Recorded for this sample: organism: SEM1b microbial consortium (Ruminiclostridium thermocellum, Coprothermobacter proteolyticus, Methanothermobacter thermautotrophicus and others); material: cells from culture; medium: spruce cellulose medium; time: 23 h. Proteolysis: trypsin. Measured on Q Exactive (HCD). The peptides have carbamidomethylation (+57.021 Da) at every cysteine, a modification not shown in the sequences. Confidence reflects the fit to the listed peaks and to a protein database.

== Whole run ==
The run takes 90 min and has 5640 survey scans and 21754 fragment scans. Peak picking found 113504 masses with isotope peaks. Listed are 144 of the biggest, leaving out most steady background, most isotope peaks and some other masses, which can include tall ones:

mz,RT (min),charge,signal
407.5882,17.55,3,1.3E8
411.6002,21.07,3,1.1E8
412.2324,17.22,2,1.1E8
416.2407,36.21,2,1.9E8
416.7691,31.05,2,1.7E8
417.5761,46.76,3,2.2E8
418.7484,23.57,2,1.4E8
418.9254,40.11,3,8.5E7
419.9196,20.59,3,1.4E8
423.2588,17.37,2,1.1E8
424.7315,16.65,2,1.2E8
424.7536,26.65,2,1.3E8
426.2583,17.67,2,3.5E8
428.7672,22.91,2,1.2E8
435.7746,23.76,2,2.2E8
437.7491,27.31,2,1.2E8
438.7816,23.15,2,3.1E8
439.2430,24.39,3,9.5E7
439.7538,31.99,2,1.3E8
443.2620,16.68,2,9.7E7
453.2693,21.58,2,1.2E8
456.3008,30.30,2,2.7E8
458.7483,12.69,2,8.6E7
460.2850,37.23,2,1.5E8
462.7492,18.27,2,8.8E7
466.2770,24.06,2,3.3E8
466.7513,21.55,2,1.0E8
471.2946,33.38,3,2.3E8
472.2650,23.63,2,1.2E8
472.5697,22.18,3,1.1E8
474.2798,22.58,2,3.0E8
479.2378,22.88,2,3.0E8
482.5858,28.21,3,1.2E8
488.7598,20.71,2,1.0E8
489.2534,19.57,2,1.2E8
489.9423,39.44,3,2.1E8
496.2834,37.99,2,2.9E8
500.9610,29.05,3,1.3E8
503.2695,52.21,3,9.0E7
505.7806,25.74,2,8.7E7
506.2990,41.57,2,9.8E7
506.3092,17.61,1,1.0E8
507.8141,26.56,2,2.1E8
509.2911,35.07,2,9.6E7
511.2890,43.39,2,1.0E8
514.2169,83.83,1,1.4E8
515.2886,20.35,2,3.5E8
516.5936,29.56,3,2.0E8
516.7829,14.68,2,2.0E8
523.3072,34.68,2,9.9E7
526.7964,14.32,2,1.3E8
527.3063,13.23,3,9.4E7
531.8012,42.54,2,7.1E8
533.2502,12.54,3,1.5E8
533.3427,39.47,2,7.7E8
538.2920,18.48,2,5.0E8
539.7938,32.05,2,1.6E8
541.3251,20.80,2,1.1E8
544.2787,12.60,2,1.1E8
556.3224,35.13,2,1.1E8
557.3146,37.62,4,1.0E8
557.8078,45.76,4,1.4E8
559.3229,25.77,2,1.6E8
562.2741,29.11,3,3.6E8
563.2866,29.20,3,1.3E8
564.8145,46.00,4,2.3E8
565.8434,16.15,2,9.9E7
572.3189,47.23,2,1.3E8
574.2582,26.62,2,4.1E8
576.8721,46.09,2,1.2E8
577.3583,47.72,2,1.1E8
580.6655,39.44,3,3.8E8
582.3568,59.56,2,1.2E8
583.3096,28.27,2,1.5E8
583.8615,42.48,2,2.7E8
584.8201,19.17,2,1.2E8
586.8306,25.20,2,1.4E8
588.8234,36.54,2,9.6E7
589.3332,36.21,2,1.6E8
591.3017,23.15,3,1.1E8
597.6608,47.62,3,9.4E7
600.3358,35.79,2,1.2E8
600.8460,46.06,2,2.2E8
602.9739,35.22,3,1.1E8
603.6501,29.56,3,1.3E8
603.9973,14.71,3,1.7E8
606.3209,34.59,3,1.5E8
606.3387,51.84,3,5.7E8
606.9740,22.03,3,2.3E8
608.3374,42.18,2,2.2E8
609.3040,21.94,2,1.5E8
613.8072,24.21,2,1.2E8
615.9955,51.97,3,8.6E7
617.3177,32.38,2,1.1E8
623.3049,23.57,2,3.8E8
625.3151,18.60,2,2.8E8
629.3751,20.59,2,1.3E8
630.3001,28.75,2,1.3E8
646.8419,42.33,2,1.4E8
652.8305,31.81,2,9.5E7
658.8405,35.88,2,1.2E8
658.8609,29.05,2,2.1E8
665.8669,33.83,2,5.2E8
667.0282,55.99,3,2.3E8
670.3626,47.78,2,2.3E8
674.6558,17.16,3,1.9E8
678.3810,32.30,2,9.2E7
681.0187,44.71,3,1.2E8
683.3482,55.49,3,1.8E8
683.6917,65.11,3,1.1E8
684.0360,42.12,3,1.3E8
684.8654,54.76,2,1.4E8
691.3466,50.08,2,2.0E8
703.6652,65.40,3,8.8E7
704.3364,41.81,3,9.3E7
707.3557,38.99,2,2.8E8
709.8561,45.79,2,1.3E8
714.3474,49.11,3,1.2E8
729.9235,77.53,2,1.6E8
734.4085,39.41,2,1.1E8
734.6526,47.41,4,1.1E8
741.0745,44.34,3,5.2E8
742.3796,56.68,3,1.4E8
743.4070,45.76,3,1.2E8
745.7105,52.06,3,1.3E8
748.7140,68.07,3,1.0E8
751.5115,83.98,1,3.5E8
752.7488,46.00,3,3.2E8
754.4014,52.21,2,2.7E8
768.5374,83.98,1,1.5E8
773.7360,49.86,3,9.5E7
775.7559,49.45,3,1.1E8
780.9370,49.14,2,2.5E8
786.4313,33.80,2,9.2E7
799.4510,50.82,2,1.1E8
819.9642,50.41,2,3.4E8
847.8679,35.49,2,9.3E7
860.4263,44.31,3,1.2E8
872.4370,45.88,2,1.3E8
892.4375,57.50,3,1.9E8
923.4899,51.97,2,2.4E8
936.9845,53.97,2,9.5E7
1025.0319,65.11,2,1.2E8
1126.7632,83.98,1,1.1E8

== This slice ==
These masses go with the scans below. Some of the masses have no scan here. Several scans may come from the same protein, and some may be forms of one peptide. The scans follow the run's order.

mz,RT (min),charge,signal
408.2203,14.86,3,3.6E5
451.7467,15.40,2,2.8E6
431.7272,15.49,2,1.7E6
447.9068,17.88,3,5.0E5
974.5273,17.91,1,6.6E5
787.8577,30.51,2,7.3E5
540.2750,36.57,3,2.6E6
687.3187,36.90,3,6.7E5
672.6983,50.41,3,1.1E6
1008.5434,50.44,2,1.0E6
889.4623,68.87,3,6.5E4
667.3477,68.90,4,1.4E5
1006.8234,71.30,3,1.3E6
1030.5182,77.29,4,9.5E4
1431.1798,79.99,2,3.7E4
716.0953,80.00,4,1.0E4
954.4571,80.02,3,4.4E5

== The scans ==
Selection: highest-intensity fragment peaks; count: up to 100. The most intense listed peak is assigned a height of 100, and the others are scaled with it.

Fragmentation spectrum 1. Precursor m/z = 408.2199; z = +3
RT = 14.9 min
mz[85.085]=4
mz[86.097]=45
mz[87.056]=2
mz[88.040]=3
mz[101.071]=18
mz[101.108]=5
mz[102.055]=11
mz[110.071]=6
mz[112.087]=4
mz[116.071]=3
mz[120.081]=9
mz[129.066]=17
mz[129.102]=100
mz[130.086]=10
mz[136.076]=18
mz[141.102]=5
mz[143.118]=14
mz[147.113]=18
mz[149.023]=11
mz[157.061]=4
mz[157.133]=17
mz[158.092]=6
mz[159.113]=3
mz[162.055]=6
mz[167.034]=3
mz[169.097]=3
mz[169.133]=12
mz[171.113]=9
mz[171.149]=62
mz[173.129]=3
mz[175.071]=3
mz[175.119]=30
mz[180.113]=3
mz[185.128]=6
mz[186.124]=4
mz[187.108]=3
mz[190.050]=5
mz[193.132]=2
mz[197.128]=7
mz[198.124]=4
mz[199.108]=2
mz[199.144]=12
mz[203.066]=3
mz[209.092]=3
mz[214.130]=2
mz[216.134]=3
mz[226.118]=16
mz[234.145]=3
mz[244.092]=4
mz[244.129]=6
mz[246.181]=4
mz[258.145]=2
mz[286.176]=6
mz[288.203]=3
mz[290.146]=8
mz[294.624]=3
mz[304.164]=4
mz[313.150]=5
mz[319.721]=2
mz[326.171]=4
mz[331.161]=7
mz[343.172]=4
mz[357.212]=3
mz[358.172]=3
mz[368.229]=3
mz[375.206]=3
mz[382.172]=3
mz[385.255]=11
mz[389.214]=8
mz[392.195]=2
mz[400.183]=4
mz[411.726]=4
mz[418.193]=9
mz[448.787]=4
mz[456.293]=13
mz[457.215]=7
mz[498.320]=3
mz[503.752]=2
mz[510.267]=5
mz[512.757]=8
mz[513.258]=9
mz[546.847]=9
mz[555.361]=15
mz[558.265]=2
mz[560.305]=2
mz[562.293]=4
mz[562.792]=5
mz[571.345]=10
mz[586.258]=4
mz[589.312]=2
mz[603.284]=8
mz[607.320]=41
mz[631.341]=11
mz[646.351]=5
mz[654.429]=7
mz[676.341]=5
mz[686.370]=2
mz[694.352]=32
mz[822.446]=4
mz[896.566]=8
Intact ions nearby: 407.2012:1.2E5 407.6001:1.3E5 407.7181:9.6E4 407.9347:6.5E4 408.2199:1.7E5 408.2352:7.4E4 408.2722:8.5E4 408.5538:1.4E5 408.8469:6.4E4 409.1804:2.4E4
Top hit: VVSDKSPTSFR, very strong
Peak annotations: 88.040 (imm(D)); 101.108 (imm(K)); 112.087 (imm(R-NH3)); 120.081 (imm(F)); 158.092 (y1-NH3); 171.149 (a2); 175.119 (y1); 199.144 (b2); 286.176 (b3); 304.164 (y5++); 313.150 (internal SDK-H2O); 331.161 (internal SDK); 392.195 (y3-NH3); 411.726 (y7++); 418.193 (internal SDKS); 503.752 (y9-H2O++); 510.267 (y4); 512.757 (y9++); 513.258 (y9++ isotope); 562.293 (y10++); 562.792 (y10++ isotope); 589.312 (y5-H2O); 607.320 (y5); 676.341 (y6-H2O); 694.352 (y6); 822.446 (y7)

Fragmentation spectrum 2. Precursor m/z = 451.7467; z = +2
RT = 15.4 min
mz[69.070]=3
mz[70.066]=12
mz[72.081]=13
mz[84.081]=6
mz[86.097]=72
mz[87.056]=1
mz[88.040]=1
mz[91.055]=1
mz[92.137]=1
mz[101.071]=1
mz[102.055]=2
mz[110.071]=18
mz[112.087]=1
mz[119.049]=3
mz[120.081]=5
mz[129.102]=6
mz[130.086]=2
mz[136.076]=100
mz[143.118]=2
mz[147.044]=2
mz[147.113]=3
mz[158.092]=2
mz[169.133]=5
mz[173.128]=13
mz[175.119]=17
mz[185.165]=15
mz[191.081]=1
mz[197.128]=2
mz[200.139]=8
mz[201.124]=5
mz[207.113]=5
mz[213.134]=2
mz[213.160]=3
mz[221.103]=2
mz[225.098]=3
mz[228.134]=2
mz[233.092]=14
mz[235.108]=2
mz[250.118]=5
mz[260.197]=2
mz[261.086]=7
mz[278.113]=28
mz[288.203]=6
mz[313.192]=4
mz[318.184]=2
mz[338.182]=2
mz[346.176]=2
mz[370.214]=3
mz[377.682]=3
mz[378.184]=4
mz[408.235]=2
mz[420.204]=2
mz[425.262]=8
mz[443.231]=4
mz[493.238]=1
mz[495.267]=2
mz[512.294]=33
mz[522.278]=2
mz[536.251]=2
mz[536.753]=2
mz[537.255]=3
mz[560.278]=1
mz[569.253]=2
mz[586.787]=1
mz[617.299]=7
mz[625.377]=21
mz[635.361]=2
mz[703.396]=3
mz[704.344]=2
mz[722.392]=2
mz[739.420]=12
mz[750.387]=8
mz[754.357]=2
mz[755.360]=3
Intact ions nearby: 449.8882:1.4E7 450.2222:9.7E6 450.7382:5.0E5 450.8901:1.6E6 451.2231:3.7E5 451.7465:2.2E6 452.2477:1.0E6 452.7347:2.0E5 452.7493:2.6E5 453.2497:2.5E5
Top hit: YNISHIR, very strong
Peak annotations: 86.097 (imm(L/I)); 87.056 (imm(N)); 110.071 (imm(H)); 112.087 (imm(R-NH3)); 136.076 (imm(Y)); 158.092 (y1-NH3); 173.128 (internal IS-CO); 175.119 (y1); 200.139 (internal NI-CO); 201.124 (internal IS); 225.098 (internal SH); 228.134 (internal NI); 250.118 (a2); 261.086 (b2-NH3); 278.113 (b2); 288.203 (y2); 313.192 (y5++); 338.182 (internal ISH); 370.214 (y6++); 408.235 (y3-NH3); 425.262 (y3); 443.231 (parent-NH3++); 495.267 (y4-NH3); 512.294 (y4); 625.377 (y5); 722.392 (y6-NH3); 739.420 (y6)

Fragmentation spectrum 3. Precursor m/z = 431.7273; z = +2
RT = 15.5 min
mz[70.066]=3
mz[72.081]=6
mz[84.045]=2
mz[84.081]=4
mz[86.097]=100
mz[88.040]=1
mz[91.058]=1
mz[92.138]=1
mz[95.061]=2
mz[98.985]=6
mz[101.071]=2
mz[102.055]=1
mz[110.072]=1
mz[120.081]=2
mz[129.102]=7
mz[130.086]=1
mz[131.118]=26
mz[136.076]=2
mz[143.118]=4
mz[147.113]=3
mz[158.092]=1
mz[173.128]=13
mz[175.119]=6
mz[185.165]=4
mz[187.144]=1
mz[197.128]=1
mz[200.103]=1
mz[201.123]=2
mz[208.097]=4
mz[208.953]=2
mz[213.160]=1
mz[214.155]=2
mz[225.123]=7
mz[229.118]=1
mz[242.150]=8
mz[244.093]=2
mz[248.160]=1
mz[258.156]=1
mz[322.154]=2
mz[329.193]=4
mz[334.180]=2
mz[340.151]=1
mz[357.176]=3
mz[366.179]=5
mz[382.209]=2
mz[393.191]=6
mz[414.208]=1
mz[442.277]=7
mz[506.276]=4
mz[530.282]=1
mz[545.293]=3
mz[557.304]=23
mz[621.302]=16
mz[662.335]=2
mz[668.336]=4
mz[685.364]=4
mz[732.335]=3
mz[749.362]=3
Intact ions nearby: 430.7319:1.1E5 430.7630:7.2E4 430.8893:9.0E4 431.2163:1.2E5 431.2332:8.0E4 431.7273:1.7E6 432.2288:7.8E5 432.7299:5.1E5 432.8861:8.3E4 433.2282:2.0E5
Top hit: LQDLAM[+15.9949]R, very strong
Peak annotations: 84.045 (imm(Q-NH3)); 86.097 (imm(L/I)); 88.040 (imm(D)); 101.071 (imm(Q)); 158.092 (y1-NH3); 175.119 (y1); 201.123 (internal DL-CO); 214.155 (a2); 225.123 (b2-NH3); 229.118 (internal DL); 242.150 (b2); 244.093 (internal QD); 258.156 (y2-CH4SO); 322.154 (y2); 329.193 (y3-CH4SO); 340.151 (b3-NH3); 357.176 (b3); 366.179 (y6-H2O++); 393.191 (y3); 442.277 (y4-CH4SO); 506.276 (y4); 557.304 (y5-CH4SO); 621.302 (y5); 685.364 (y6-CH4SO); 732.335 (y6-NH3); 749.362 (y6)

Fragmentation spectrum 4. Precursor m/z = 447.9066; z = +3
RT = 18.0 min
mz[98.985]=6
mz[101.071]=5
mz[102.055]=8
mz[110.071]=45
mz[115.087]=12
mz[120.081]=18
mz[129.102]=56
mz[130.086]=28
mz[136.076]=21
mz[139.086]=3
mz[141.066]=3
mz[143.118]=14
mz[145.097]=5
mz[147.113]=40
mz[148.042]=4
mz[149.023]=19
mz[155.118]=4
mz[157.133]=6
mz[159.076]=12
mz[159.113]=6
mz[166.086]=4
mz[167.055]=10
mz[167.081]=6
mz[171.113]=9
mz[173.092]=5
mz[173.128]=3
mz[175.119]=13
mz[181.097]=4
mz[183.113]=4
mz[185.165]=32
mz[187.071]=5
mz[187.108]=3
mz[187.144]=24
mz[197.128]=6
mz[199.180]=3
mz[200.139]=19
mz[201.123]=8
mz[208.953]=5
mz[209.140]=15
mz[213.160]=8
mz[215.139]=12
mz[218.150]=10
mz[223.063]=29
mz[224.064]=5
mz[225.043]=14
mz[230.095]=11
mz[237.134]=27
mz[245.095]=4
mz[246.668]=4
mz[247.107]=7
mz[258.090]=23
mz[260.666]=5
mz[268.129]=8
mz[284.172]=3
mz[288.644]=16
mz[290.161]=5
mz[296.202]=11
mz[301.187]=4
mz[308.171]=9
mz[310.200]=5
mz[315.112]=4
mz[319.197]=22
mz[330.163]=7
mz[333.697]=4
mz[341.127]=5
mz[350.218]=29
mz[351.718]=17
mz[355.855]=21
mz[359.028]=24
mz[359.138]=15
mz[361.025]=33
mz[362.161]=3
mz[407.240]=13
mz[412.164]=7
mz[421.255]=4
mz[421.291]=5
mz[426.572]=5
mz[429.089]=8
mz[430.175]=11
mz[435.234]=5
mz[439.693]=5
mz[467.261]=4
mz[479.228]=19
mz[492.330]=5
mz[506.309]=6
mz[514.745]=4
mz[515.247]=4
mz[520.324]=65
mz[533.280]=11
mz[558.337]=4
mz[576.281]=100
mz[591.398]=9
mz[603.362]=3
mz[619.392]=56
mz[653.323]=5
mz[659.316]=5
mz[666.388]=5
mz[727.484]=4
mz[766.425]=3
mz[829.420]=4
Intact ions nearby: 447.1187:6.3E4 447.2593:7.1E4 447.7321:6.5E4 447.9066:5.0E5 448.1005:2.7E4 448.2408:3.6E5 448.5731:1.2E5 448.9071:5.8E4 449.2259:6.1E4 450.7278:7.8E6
Top hit: LVHVAVM[+15.9949]PCTAK, very strong
Peak annotations: 110.071 (imm(H)); 129.102 (y1-H2O); 130.086 (y1-NH3); 147.113 (y1); 185.165 (a2); 200.139 (y2-H2O); 201.123 (y2-NH3); 213.160 (b2); 218.150 (y2); 260.666 (b5++); 288.644 (y5++); 301.187 (y3-H2O); 308.171 (internal HVA); 310.200 (b6++); 319.197 (y3); 330.163 (y6-CH4SO++); 341.127 (internal PCT-H2O); 350.218 (b3); 359.138 (internal PCT); 362.161 (y6++); 407.240 (internal VHVA); 426.572 (parent-CH4SO+++); 430.175 (internal PCTA); 479.228 (y4); 492.330 (a5); 520.324 (b5); 576.281 (y5); 591.398 (a6); 619.392 (b6); 659.316 (y6-CH4SO); 766.425 (b7); 829.420 (y8-CH4SO)

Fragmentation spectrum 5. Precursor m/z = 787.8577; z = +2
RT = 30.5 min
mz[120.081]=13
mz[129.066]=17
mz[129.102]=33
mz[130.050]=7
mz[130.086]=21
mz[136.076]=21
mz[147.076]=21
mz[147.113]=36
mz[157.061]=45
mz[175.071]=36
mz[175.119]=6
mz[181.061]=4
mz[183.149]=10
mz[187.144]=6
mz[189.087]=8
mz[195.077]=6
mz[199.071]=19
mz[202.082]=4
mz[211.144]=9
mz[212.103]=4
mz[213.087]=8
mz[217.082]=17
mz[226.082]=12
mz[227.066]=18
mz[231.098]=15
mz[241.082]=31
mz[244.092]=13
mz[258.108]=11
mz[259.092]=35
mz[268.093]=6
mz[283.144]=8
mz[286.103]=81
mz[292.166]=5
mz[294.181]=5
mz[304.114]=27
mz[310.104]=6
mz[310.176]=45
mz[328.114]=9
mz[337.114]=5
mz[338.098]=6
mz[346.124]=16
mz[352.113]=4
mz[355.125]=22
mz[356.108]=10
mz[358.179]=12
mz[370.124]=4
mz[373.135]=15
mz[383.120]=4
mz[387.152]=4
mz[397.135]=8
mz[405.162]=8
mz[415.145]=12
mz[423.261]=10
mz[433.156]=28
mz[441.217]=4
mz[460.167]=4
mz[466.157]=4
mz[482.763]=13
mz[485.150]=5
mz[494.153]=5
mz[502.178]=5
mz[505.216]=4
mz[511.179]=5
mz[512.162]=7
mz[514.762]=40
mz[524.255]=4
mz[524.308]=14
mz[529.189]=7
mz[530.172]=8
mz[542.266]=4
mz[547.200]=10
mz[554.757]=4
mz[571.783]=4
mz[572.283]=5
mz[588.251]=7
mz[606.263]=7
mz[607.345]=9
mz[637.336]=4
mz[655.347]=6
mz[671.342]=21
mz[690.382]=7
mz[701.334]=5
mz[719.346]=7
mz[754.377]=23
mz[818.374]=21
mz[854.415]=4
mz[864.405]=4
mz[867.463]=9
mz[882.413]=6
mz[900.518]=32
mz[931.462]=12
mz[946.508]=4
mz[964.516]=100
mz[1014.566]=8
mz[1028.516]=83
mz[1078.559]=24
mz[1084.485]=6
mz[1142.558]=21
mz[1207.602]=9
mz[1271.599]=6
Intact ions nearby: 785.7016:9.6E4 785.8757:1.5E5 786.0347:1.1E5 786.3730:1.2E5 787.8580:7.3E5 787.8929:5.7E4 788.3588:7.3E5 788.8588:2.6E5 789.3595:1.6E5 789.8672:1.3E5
Top hit: SSEENPLM[+15.9949]M[+15.9949]TLYK, very strong
Peak annotations: 129.102 (y1-H2O); 130.086 (y1-NH3); 136.076 (imm(Y)); 147.076 (a2); 147.113 (y1); 157.061 (b2-H2O); 175.071 (b2); 183.149 (internal PL-CO); 189.087 (internal SE-CO); 199.071 (internal SE-H2O); 211.144 (internal PL); 212.103 (internal NP); 217.082 (internal SE); 226.082 (internal EN-H2O); 231.098 (internal EE-CO); 241.082 (internal EE-H2O); 244.092 (internal EN); 259.092 (internal EE); 286.103 (b3-H2O); 292.166 (y2-H2O); 304.114 (b3); 310.176 (y2); 328.114 (internal SEE-H2O); 346.124 (internal SEE); 355.125 (internal EEN-H2O); 358.179 (internal PLM[+15.9949]); 373.135 (internal EEN); 405.162 (a4); 415.145 (b4-H2O); 423.261 (y3); 433.156 (b4); 460.167 (internal SEEN); 482.763 (y8-CH4SO++); 505.216 (internal PLM[+15.9949]M[+15.9949]); 514.762 (y8++); 524.308 (y4); 529.189 (b5-H2O); 530.172 (b5-NH3); 547.200 (b5); 571.783 (y9++); 572.283 (y9++ isotope); 606.263 (internal PLM[+15.9949]M[+15.9949]T); 607.345 (y5-CH4SO); 671.342 (y5); 719.346 (internal PLM[+15.9949]M[+15.9949]TL); 754.377 (y6-CH4SO); 818.374 (y6); 867.463 (y7-CH4SO); 931.462 (y7); 964.516 (y8-CH4SO); 1028.516 (y8); 1078.559 (y9-CH4SO); 1142.558 (y9); 1207.602 (y10-CH4SO); 1271.599 (y10)

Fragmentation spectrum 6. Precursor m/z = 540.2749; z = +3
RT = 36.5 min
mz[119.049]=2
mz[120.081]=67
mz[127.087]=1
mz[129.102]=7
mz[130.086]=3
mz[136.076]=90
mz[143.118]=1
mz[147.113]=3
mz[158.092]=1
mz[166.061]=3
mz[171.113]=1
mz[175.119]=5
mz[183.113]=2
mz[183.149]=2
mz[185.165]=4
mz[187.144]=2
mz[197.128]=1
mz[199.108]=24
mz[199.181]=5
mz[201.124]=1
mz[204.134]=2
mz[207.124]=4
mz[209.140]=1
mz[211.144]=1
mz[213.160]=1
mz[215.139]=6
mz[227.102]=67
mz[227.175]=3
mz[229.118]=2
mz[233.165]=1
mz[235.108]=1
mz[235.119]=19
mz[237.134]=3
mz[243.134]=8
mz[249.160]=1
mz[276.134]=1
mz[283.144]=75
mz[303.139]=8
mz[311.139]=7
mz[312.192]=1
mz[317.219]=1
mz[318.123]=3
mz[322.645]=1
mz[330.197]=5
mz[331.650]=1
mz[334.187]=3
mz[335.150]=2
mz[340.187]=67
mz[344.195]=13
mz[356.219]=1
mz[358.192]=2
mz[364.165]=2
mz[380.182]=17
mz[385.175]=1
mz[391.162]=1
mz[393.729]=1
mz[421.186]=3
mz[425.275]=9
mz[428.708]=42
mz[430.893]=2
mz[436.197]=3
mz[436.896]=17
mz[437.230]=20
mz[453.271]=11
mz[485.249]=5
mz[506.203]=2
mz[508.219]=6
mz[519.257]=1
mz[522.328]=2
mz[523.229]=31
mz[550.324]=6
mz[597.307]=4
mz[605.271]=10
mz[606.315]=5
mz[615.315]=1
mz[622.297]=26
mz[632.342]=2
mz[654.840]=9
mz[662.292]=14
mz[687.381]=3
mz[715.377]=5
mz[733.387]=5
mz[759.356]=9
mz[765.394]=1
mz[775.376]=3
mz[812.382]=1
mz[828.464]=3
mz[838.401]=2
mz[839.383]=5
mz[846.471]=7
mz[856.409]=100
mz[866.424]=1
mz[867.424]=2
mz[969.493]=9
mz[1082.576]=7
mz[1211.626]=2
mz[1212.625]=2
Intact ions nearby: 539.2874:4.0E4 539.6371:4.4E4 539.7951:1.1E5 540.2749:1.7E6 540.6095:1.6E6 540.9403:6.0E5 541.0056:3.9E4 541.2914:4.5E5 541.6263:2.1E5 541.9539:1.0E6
Top hit: FYPELLPHVSTCR, very strong
Peak annotations: 120.081 (imm(F)); 136.076 (imm(Y)); 158.092 (y1-NH3); 175.119 (y1); 183.149 (internal LP-CO); 199.108 (internal PE-CO); 199.181 (internal LL-CO); 207.124 (internal PH-CO); 209.140 (internal HV-CO); 211.144 (internal LP); 215.139 (internal EL-CO); 227.102 (internal PE); 227.175 (internal LL); 235.119 (internal PH); 237.134 (internal HV); 243.134 (internal EL); 283.144 (a2); 303.139 (y5-NH3++); 311.139 (b2); 318.123 (y2-NH3); 334.187 (internal PHV); 335.150 (y2); 340.187 (internal PEL); 356.219 (internal ELL); 380.182 (y6++); 428.708 (y7++); 436.197 (y3); 436.896 (y11+++); 437.230 (y11+++ isotope); 453.271 (internal PELL); 485.249 (y8++); 506.203 (y4-NH3); 523.229 (y4); 550.324 (internal PELLP); 597.307 (y10-H2O++); 605.271 (y5-NH3); 606.315 (y10++); 622.297 (y5); 654.840 (y11++); 687.381 (internal PELLPH); 759.356 (y6); 838.401 (y7-H2O); 839.383 (y7-NH3); 856.409 (y7); 969.493 (y8); 1082.576 (y9); 1211.626 (y10); 1212.625 (y10 isotope)

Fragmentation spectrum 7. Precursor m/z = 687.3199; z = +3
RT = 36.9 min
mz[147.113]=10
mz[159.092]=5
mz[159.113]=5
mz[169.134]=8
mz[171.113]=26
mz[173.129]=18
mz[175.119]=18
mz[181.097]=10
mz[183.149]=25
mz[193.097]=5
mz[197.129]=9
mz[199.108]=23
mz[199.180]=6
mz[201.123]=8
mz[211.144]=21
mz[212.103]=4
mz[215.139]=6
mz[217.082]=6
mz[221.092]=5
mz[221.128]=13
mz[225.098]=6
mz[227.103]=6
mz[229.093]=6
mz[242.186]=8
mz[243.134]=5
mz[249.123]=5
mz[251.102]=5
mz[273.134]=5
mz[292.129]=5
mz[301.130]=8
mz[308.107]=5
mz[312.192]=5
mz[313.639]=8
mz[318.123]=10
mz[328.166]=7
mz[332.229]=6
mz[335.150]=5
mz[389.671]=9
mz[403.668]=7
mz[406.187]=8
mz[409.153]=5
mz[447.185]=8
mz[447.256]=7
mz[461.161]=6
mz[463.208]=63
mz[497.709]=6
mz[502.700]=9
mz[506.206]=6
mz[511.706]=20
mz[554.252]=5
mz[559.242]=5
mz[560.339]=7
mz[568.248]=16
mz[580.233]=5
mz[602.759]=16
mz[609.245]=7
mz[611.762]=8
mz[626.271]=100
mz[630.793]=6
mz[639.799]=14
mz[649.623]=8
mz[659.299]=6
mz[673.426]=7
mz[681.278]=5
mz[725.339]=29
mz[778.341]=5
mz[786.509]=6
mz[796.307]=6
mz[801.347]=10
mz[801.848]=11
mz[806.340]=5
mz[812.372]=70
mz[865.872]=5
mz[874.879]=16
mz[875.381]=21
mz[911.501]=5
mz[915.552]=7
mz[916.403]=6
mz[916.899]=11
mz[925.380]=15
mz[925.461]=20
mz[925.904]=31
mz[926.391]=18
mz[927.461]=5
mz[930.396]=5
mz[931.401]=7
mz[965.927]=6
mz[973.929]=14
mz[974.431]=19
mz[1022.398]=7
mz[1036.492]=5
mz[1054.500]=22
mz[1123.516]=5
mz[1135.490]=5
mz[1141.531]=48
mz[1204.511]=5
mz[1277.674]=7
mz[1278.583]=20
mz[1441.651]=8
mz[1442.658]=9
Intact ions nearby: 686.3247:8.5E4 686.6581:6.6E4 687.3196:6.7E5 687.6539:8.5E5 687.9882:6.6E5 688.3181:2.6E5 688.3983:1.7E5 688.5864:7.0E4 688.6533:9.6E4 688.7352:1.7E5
Top hit: LPTFCYHSELSVYGACR, very strong
Peak annotations: 171.113 (internal PT-CO); 173.129 (internal LS-CO); 175.119 (y1); 181.097 (internal PT-H2O); 183.149 (a2); 193.097 (internal YG-CO); 199.108 (internal PT); 201.123 (internal LS); 211.144 (b2); 215.139 (internal EL-CO); 217.082 (internal SE); 221.092 (internal YG); 221.128 (internal TF-CO); 225.098 (internal HS); 243.134 (internal EL); 249.123 (internal TF); 273.134 (internal YH-CO); 292.129 (internal YGA); 301.130 (internal YH); 308.107 (internal FC); 312.192 (b3); 313.639 (y5++); 318.123 (y2-NH3); 335.150 (y2); 406.187 (y3); 409.153 (internal TFC); 461.161 (internal CYH); 463.208 (y4); 506.206 (internal PTFC); 559.242 (b9-H2O++); 568.248 (b9++); 609.245 (y5-NH3); 626.271 (y5); 630.793 (y11-H2O++); 639.799 (y11++); 649.623 (y16+++); 659.299 (b11-H2O++); 725.339 (y6); 801.347 (y13++); 801.848 (y13++ isotope); 812.372 (y7); 865.872 (y14-H2O++); 874.879 (y14++); 875.381 (y14++ isotope); 916.403 (y15-H2O++); 916.899 (y15-NH3++); 925.461 (y8); 973.929 (y16++); 974.431 (y16++ isotope); 1036.492 (y9-H2O); 1054.500 (y9); 1123.516 (y10-H2O); 1135.490 (b9); 1141.531 (y10); 1278.583 (y11); 1441.651 (y12); 1442.658 (y12 isotope)

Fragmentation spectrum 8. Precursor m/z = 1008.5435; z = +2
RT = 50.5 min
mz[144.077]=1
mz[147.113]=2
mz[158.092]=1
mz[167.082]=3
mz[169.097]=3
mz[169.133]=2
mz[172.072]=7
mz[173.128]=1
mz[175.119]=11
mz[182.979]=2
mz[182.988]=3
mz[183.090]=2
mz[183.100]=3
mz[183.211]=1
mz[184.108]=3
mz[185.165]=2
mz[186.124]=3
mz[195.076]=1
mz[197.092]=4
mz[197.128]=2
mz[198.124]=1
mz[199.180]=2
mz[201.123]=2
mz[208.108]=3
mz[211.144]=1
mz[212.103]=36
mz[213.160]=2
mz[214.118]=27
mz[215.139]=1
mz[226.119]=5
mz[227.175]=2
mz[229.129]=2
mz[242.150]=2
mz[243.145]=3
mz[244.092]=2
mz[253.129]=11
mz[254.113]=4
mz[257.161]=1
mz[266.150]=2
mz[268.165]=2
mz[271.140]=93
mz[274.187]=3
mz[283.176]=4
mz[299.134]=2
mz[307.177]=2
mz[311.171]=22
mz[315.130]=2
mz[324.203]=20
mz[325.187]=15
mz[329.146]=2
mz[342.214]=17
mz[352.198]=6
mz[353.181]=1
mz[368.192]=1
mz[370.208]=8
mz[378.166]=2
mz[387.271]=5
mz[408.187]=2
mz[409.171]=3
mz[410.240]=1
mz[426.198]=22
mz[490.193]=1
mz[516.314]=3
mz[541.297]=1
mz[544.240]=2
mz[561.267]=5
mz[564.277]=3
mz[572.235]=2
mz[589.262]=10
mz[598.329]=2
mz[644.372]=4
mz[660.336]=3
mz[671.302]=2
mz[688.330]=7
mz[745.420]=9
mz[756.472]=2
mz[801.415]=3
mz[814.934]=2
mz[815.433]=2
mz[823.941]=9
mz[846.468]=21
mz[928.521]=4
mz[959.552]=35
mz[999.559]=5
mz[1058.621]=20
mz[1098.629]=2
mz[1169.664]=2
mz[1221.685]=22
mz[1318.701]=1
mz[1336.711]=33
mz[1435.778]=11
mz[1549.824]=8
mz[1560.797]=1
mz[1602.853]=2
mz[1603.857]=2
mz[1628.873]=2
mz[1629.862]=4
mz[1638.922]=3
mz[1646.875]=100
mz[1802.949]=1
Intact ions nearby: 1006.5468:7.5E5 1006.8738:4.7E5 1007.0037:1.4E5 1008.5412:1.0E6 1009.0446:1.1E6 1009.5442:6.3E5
Top hit: VNGVPNVDYVLTTQELVR, very strong
Peak annotations: 144.077 (internal NG-CO); 158.092 (y1-NH3); 169.133 (internal VP-CO); 172.072 (internal NG); 175.119 (y1); 184.108 (internal PN-CO); 185.165 (internal VL-CO); 186.124 (a2); 197.092 (b2-NH3); 197.128 (internal VP); 212.103 (internal PN); 213.160 (internal VL); 214.118 (b2); 215.139 (internal LT); 243.145 (a3); 253.129 (b3-H2O); 254.113 (b3-NH3); 257.161 (y2-NH3); 271.140 (b3); 274.187 (y2); 311.171 (internal VPN); 329.146 (internal NVD); 342.214 (a4); 352.198 (b4-H2O); 353.181 (b4-NH3); 368.192 (internal NGVP); 370.208 (b4); 378.166 (internal VDY); 387.271 (y3); 410.240 (internal VPNV); 426.198 (internal PNVD); 516.314 (y4); 564.277 (b6-NH3); 589.262 (internal PNVDY); 644.372 (y5); 688.330 (internal PNVDYV); 745.420 (y6); 814.934 (y14-H2O++); 815.433 (y14-NH3++); 823.941 (y14++); 846.468 (y7); 959.552 (y8); 1058.621 (y9); 1221.685 (y10); 1318.701 (y11-H2O); 1336.711 (y11); 1435.778 (y12); 1549.824 (y13); 1628.873 (y14-H2O); 1629.862 (y14-NH3); 1646.875 (y14); 1802.949 (y16)

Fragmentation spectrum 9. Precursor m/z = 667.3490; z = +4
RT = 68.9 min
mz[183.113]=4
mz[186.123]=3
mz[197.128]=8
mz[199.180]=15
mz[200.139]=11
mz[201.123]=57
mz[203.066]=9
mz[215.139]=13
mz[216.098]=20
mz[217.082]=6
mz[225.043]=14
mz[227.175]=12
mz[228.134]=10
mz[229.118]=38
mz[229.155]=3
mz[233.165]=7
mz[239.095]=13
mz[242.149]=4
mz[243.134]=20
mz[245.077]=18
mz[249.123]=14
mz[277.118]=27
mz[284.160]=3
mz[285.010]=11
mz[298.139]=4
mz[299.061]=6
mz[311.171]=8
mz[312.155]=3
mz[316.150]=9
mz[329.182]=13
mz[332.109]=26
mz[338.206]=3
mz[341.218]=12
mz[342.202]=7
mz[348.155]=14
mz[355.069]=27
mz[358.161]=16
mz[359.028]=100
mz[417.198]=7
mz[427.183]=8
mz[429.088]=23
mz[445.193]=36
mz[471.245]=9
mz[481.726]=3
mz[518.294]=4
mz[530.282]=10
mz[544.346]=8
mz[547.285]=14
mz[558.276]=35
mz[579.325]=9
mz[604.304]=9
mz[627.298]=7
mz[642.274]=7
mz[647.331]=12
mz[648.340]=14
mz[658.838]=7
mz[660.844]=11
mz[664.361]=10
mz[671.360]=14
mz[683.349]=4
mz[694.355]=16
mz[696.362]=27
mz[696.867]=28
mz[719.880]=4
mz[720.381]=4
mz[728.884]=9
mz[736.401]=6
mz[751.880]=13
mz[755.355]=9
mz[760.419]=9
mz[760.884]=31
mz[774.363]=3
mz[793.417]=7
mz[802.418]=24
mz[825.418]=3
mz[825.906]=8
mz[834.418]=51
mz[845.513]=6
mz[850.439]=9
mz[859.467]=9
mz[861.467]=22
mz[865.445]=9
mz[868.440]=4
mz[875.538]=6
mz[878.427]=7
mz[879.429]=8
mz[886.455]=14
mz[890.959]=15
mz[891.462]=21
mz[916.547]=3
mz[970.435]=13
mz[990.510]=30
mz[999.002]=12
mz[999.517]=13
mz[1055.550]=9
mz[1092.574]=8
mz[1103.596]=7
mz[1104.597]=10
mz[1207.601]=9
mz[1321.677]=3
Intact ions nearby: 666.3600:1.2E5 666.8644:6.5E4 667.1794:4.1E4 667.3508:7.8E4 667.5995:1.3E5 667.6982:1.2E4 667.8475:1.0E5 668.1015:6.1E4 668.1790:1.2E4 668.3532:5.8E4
Top hit: ISEDILSQIFQALDDLEKEM[+15.9949]GKK, very strong
Peak annotations: 183.113 (b2-H2O); 201.123 (b2); 311.171 (internal LSQ-H2O); 312.155 (b3-H2O); 329.182 (internal LSQ); 332.109 (internal SED); 358.161 (internal EDI); 417.198 (a4); 427.183 (b4-H2O); 445.193 (b4); 530.282 (a5); 547.285 (y9++); 558.276 (b5); 671.360 (b6); 728.884 (y13-CH4SO++); 736.401 (y6); 751.880 (y13-H2O++); 760.884 (y13++); 802.418 (y14-CH4SO++); 825.418 (y14-H2O++); 825.906 (y14-NH3++); 834.418 (y14++); 865.445 (y7); 868.440 (b8-H2O); 886.455 (b8); 890.959 (y15++); 891.462 (y15++ isotope); 1321.677 (y11)
Likely co-fragmented peptide: DLIETIEETLR, charge 2, m/z 666.36; its peaks: 229.118 (b2); 342.202 (b3); 471.245 (b4); 518.294 (y4); 647.331 (y5); 760.419 (y6); 861.467 (y7); 990.510 (y8); 1103.596 (y9)

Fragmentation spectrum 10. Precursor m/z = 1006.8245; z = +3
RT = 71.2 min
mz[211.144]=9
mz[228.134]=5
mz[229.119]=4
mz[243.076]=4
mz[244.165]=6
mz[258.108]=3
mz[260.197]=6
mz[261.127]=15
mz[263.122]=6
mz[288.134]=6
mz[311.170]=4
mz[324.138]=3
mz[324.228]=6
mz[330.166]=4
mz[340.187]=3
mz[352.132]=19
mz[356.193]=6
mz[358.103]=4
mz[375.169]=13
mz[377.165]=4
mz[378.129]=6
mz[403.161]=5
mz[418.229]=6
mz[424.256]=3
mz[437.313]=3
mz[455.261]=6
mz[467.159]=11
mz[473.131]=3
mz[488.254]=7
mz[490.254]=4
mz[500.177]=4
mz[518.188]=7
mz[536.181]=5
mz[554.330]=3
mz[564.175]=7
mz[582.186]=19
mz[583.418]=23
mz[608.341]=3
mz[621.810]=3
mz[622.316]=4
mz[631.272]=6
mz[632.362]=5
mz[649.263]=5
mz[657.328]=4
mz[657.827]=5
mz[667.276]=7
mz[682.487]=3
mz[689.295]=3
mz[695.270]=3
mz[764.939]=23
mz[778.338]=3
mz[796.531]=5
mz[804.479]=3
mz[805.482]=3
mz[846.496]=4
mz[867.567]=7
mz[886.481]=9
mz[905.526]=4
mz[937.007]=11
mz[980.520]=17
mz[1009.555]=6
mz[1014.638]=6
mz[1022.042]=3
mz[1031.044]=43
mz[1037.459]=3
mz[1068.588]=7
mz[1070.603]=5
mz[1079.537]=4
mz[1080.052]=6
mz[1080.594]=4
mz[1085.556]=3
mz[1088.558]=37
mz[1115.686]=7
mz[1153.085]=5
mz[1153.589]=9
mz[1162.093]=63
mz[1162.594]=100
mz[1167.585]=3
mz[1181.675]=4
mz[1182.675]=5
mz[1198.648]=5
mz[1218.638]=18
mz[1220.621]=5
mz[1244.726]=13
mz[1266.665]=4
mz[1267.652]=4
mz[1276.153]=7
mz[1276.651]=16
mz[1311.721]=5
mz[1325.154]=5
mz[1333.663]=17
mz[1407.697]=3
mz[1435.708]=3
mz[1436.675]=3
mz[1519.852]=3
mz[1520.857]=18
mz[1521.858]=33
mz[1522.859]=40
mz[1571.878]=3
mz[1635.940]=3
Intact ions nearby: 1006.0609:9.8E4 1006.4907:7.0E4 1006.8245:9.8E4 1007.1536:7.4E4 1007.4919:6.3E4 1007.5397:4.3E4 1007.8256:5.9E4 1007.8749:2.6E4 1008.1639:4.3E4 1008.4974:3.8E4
Top hit: M[+15.9949]GFDDIFDTSTGADLTVLEESAELLRR at M+1, strong
Peak annotations: 288.134 (b3-CH4SO); 324.138 (a3); 330.166 (internal DLT); 352.132 (b3); 378.129 (internal FDD); 403.161 (b4-CH4SO); 467.159 (b4); 518.188 (b5-CH4SO); 564.175 (b5-H2O); 582.186 (b5); 608.341 (y10++); 631.272 (b6-CH4SO); 667.276 (a6); 695.270 (b6); 764.939 (y13++); 778.338 (b7-CH4SO); 886.481 (y16++); 937.007 (y17++); 980.520 (y18++); 1022.042 (y19-H2O++); 1031.044 (y19++); 1080.052 (y20-NH3++); 1085.556 (y9-NH3); 1088.558 (y20++); 1153.085 (y21-H2O++); 1153.589 (y21-NH3++); 1162.093 (y21++); 1162.594 (y21++ isotope); 1198.648 (y10-NH3); 1218.638 (y22++); 1276.153 (y23++); 1276.651 (y23++ isotope); 1325.154 (y24-NH3++); 1333.663 (y24++); 1435.708 (y26++)

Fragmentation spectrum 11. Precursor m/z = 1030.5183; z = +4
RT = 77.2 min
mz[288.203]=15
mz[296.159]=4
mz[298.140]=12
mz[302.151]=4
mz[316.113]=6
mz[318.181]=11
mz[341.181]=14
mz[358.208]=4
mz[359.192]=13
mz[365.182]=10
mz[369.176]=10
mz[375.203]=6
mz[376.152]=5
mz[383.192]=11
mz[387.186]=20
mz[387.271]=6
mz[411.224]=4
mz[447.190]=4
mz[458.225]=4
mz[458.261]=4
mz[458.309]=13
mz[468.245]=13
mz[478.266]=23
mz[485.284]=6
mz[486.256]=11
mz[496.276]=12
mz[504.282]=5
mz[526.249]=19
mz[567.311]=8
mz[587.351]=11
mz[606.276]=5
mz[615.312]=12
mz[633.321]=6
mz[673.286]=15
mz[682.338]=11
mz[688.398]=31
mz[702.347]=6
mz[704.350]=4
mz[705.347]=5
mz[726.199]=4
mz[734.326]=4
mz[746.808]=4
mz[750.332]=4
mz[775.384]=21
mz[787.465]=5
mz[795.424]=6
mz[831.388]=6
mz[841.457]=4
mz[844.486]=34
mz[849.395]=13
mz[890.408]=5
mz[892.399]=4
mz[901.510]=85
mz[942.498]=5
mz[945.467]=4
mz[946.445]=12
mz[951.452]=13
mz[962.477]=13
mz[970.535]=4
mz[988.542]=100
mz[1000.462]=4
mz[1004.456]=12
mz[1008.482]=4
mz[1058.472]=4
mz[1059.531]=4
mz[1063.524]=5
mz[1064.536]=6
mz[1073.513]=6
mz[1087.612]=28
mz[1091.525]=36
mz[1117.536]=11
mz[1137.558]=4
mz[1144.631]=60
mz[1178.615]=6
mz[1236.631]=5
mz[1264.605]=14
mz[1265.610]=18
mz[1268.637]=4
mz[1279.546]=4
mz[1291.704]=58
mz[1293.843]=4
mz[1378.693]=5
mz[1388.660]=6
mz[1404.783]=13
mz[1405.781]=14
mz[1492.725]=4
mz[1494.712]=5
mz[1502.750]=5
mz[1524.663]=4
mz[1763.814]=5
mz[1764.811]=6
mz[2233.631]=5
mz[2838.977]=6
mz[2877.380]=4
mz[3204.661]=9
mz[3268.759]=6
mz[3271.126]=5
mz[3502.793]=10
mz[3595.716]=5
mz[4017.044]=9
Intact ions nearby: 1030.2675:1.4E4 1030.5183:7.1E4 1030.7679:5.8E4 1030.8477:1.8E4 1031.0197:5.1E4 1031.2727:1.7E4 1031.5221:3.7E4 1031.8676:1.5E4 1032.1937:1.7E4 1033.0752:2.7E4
Top hit: ESGIVFSELEPEAIDM[+15.9949]PFGTYTGAGVIFGVSGGVTEAVLR at M+1, very strong
Peak annotations: 288.203 (y2); 298.140 (internal PEA); 302.151 (internal PFG); 318.181 (internal IFG); 359.192 (a4); 369.176 (b4-H2O); 376.152 (internal IDM[+15.9949]); 387.186 (b4); 387.271 (y3); 411.224 (internal PEAI); 447.190 (internal AIDM[+15.9949]); 458.261 (a5); 458.309 (y4); 468.245 (b5-H2O); 486.256 (b5); 526.249 (internal PEAID); 587.351 (y5); 615.312 (b6-H2O); 633.321 (b6); 673.286 (internal PEAIDM[+15.9949]); 688.398 (y6); 702.347 (b7-H2O); 787.465 (y7); 831.388 (b8-H2O); 844.486 (y8); 849.395 (b8); 901.510 (y9); 962.477 (b9); 970.535 (y10-H2O); 988.542 (y10); 1063.524 (a10); 1064.536 (a10 isotope); 1073.513 (b10-H2O); 1087.612 (y11); 1091.525 (b10); 1144.631 (y12); 1291.704 (y13); 1388.660 (b13); 1404.783 (y14); 1405.781 (y14 isotope); 1763.814 (b16); 1764.811 (b16 isotope)

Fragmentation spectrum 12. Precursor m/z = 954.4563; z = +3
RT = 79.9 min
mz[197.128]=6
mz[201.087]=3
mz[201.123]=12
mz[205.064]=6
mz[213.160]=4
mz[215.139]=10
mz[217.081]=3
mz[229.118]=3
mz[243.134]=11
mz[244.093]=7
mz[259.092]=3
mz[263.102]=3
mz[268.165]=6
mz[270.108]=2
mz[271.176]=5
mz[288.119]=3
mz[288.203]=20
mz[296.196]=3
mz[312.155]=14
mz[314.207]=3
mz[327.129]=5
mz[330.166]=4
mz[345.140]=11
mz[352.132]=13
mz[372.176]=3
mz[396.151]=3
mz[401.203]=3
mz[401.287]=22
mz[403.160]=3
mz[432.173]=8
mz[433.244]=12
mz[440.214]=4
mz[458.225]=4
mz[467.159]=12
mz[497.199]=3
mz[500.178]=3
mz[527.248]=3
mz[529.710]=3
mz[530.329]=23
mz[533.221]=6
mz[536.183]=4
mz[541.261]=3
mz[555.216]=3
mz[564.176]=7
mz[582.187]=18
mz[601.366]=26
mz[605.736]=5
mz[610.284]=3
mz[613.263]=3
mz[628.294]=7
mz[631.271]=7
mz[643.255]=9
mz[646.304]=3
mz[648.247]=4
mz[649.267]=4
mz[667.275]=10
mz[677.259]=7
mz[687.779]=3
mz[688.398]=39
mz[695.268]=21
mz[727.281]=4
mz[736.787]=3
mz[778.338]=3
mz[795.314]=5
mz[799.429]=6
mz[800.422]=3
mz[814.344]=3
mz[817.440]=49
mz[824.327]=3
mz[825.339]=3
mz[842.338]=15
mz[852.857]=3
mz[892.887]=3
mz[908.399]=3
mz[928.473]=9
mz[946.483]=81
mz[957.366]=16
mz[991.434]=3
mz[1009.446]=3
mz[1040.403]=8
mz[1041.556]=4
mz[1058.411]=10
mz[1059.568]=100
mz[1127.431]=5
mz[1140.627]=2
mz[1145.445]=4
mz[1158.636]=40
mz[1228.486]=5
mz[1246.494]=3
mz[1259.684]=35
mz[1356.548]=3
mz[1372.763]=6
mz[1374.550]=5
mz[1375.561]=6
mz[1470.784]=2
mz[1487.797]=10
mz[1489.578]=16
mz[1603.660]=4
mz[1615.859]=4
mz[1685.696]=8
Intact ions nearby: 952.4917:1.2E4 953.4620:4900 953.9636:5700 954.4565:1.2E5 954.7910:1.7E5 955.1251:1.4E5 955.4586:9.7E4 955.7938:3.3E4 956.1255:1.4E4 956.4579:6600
Top hit: M[+15.9949]GFDDIFDTSTGADLTVLEESAELLR, very strong
Peak annotations: 197.128 (internal LT-H2O); 201.087 (internal AE); 201.123 (internal TV); 205.064 (b2); 213.160 (internal VL); 215.139 (internal LT); 217.081 (internal DT); 229.118 (internal DI); 243.134 (internal LE); 244.093 (internal GAD); 259.092 (internal EE); 263.102 (internal FD); 270.108 (internal ESA-H2O); 271.176 (y2-NH3); 288.119 (internal ESA); 288.203 (y2); 296.196 (internal LTV-H2O); 312.155 (internal DLT-H2O); 314.207 (internal LTV); 330.166 (internal DLT); 345.140 (internal TGAD); 352.132 (b3); 372.176 (internal LEE); 401.203 (internal ADLT); 401.287 (y3); 403.160 (b4-CH4SO); 467.159 (b4); 530.329 (y4); 564.176 (b5-H2O); 582.187 (b5); 601.366 (y5); 631.271 (b6-CH4SO); 667.275 (a6); 677.259 (b6-H2O); 688.398 (y6); 695.268 (b6); 778.338 (b7-CH4SO); 799.429 (y7-H2O); 814.344 (a7); 817.440 (y7); 824.327 (b7-H2O); 842.338 (b7); 928.473 (y8-H2O); 946.483 (y8); 957.366 (b8); 1040.403 (b9-H2O); 1041.556 (y9-H2O); 1058.411 (b9); 1059.568 (y9); 1127.431 (b10-H2O); 1140.627 (y10-H2O); 1145.445 (b10); 1158.636 (y10); 1228.486 (b11-H2O); 1246.494 (b11); 1259.684 (y11); 1356.548 (b13-H2O); 1372.763 (y12); 1374.550 (b13); 1375.561 (b13 isotope); 1487.797 (y13); 1489.578 (b14); 1615.859 (y15); 1685.696 (b16-H2O)

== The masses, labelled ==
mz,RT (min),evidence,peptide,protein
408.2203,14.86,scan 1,VVSDKSPTSFR,"Hydrogenase, Fe-only (A3DCI9)"
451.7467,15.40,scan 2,YNISHIR,"Hydrogenase, Fe-only (A3DCI9)"
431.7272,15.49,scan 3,LQDLAM[+15.9949]R,"Hydrogenase, Fe-only (A3DCI9)"
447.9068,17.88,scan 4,LVHVAVM[+15.9949]PCTAK,"Hydrogenase, Fe-only (A3DCI9)"
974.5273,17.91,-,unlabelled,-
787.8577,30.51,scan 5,SSEENPLM[+15.9949]M[+15.9949]TLYK,"Hydrogenase, Fe-only (A3DCI9)"
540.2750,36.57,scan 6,FYPELLPHVSTCR,"Hydrogenase, Fe-only (A3DCI9)"
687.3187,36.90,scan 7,LPTFCYHSELSVYGACR,"Hydrogenase, Fe-only (A3DCI9)"
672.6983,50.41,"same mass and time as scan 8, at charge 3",VNGVPNVDYVLTTQELVR,"Hydrogenase, Fe-only (A3DCI9)"
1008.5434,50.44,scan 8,VNGVPNVDYVLTTQELVR,"Hydrogenase, Fe-only (A3DCI9)"
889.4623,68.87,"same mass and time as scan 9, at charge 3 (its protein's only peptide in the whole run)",ISEDILSQIFQALDDLEKEM[+15.9949]GKK,ppdK (rests on one peptide)
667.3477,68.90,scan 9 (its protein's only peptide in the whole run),ISEDILSQIFQALDDLEKEM[+15.9949]GKK,ppdK (rests on one peptide)
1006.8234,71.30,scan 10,M[+15.9949]GFDDIFDTSTGADLTVLEESAELLRR at M+1,"Hydrogenase, Fe-only (A3DCI9)"
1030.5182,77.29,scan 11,ESGIVFSELEPEAIDM[+15.9949]PFGTYTGAGVIFGVSGGVTEAVLR at M+1,"Hydrogenase, Fe-only (A3DCI9)"
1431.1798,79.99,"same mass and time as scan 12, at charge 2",M[+15.9949]GFDDIFDTSTGADLTVLEESAELLR,"Hydrogenase, Fe-only (A3DCI9)"
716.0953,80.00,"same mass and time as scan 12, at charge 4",M[+15.9949]GFDDIFDTSTGADLTVLEESAELLR,"Hydrogenase, Fe-only (A3DCI9)"
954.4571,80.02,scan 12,M[+15.9949]GFDDIFDTSTGADLTVLEESAELLR,"Hydrogenase, Fe-only (A3DCI9)"

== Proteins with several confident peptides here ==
- Scans 1, 2, 3, 4, 5, 6, 7, 8, 10, 11 and 12: 11 peptides of Hydrogenase, Fe-only (Cthe_0430, A3DCI9, Acetivibrio thermocellus). These scans cover residues 33-49, 111-124, 261-287, 312-324, 345-356, 367-384, 388-427, 429-439 and 532-544 of its 566 residues.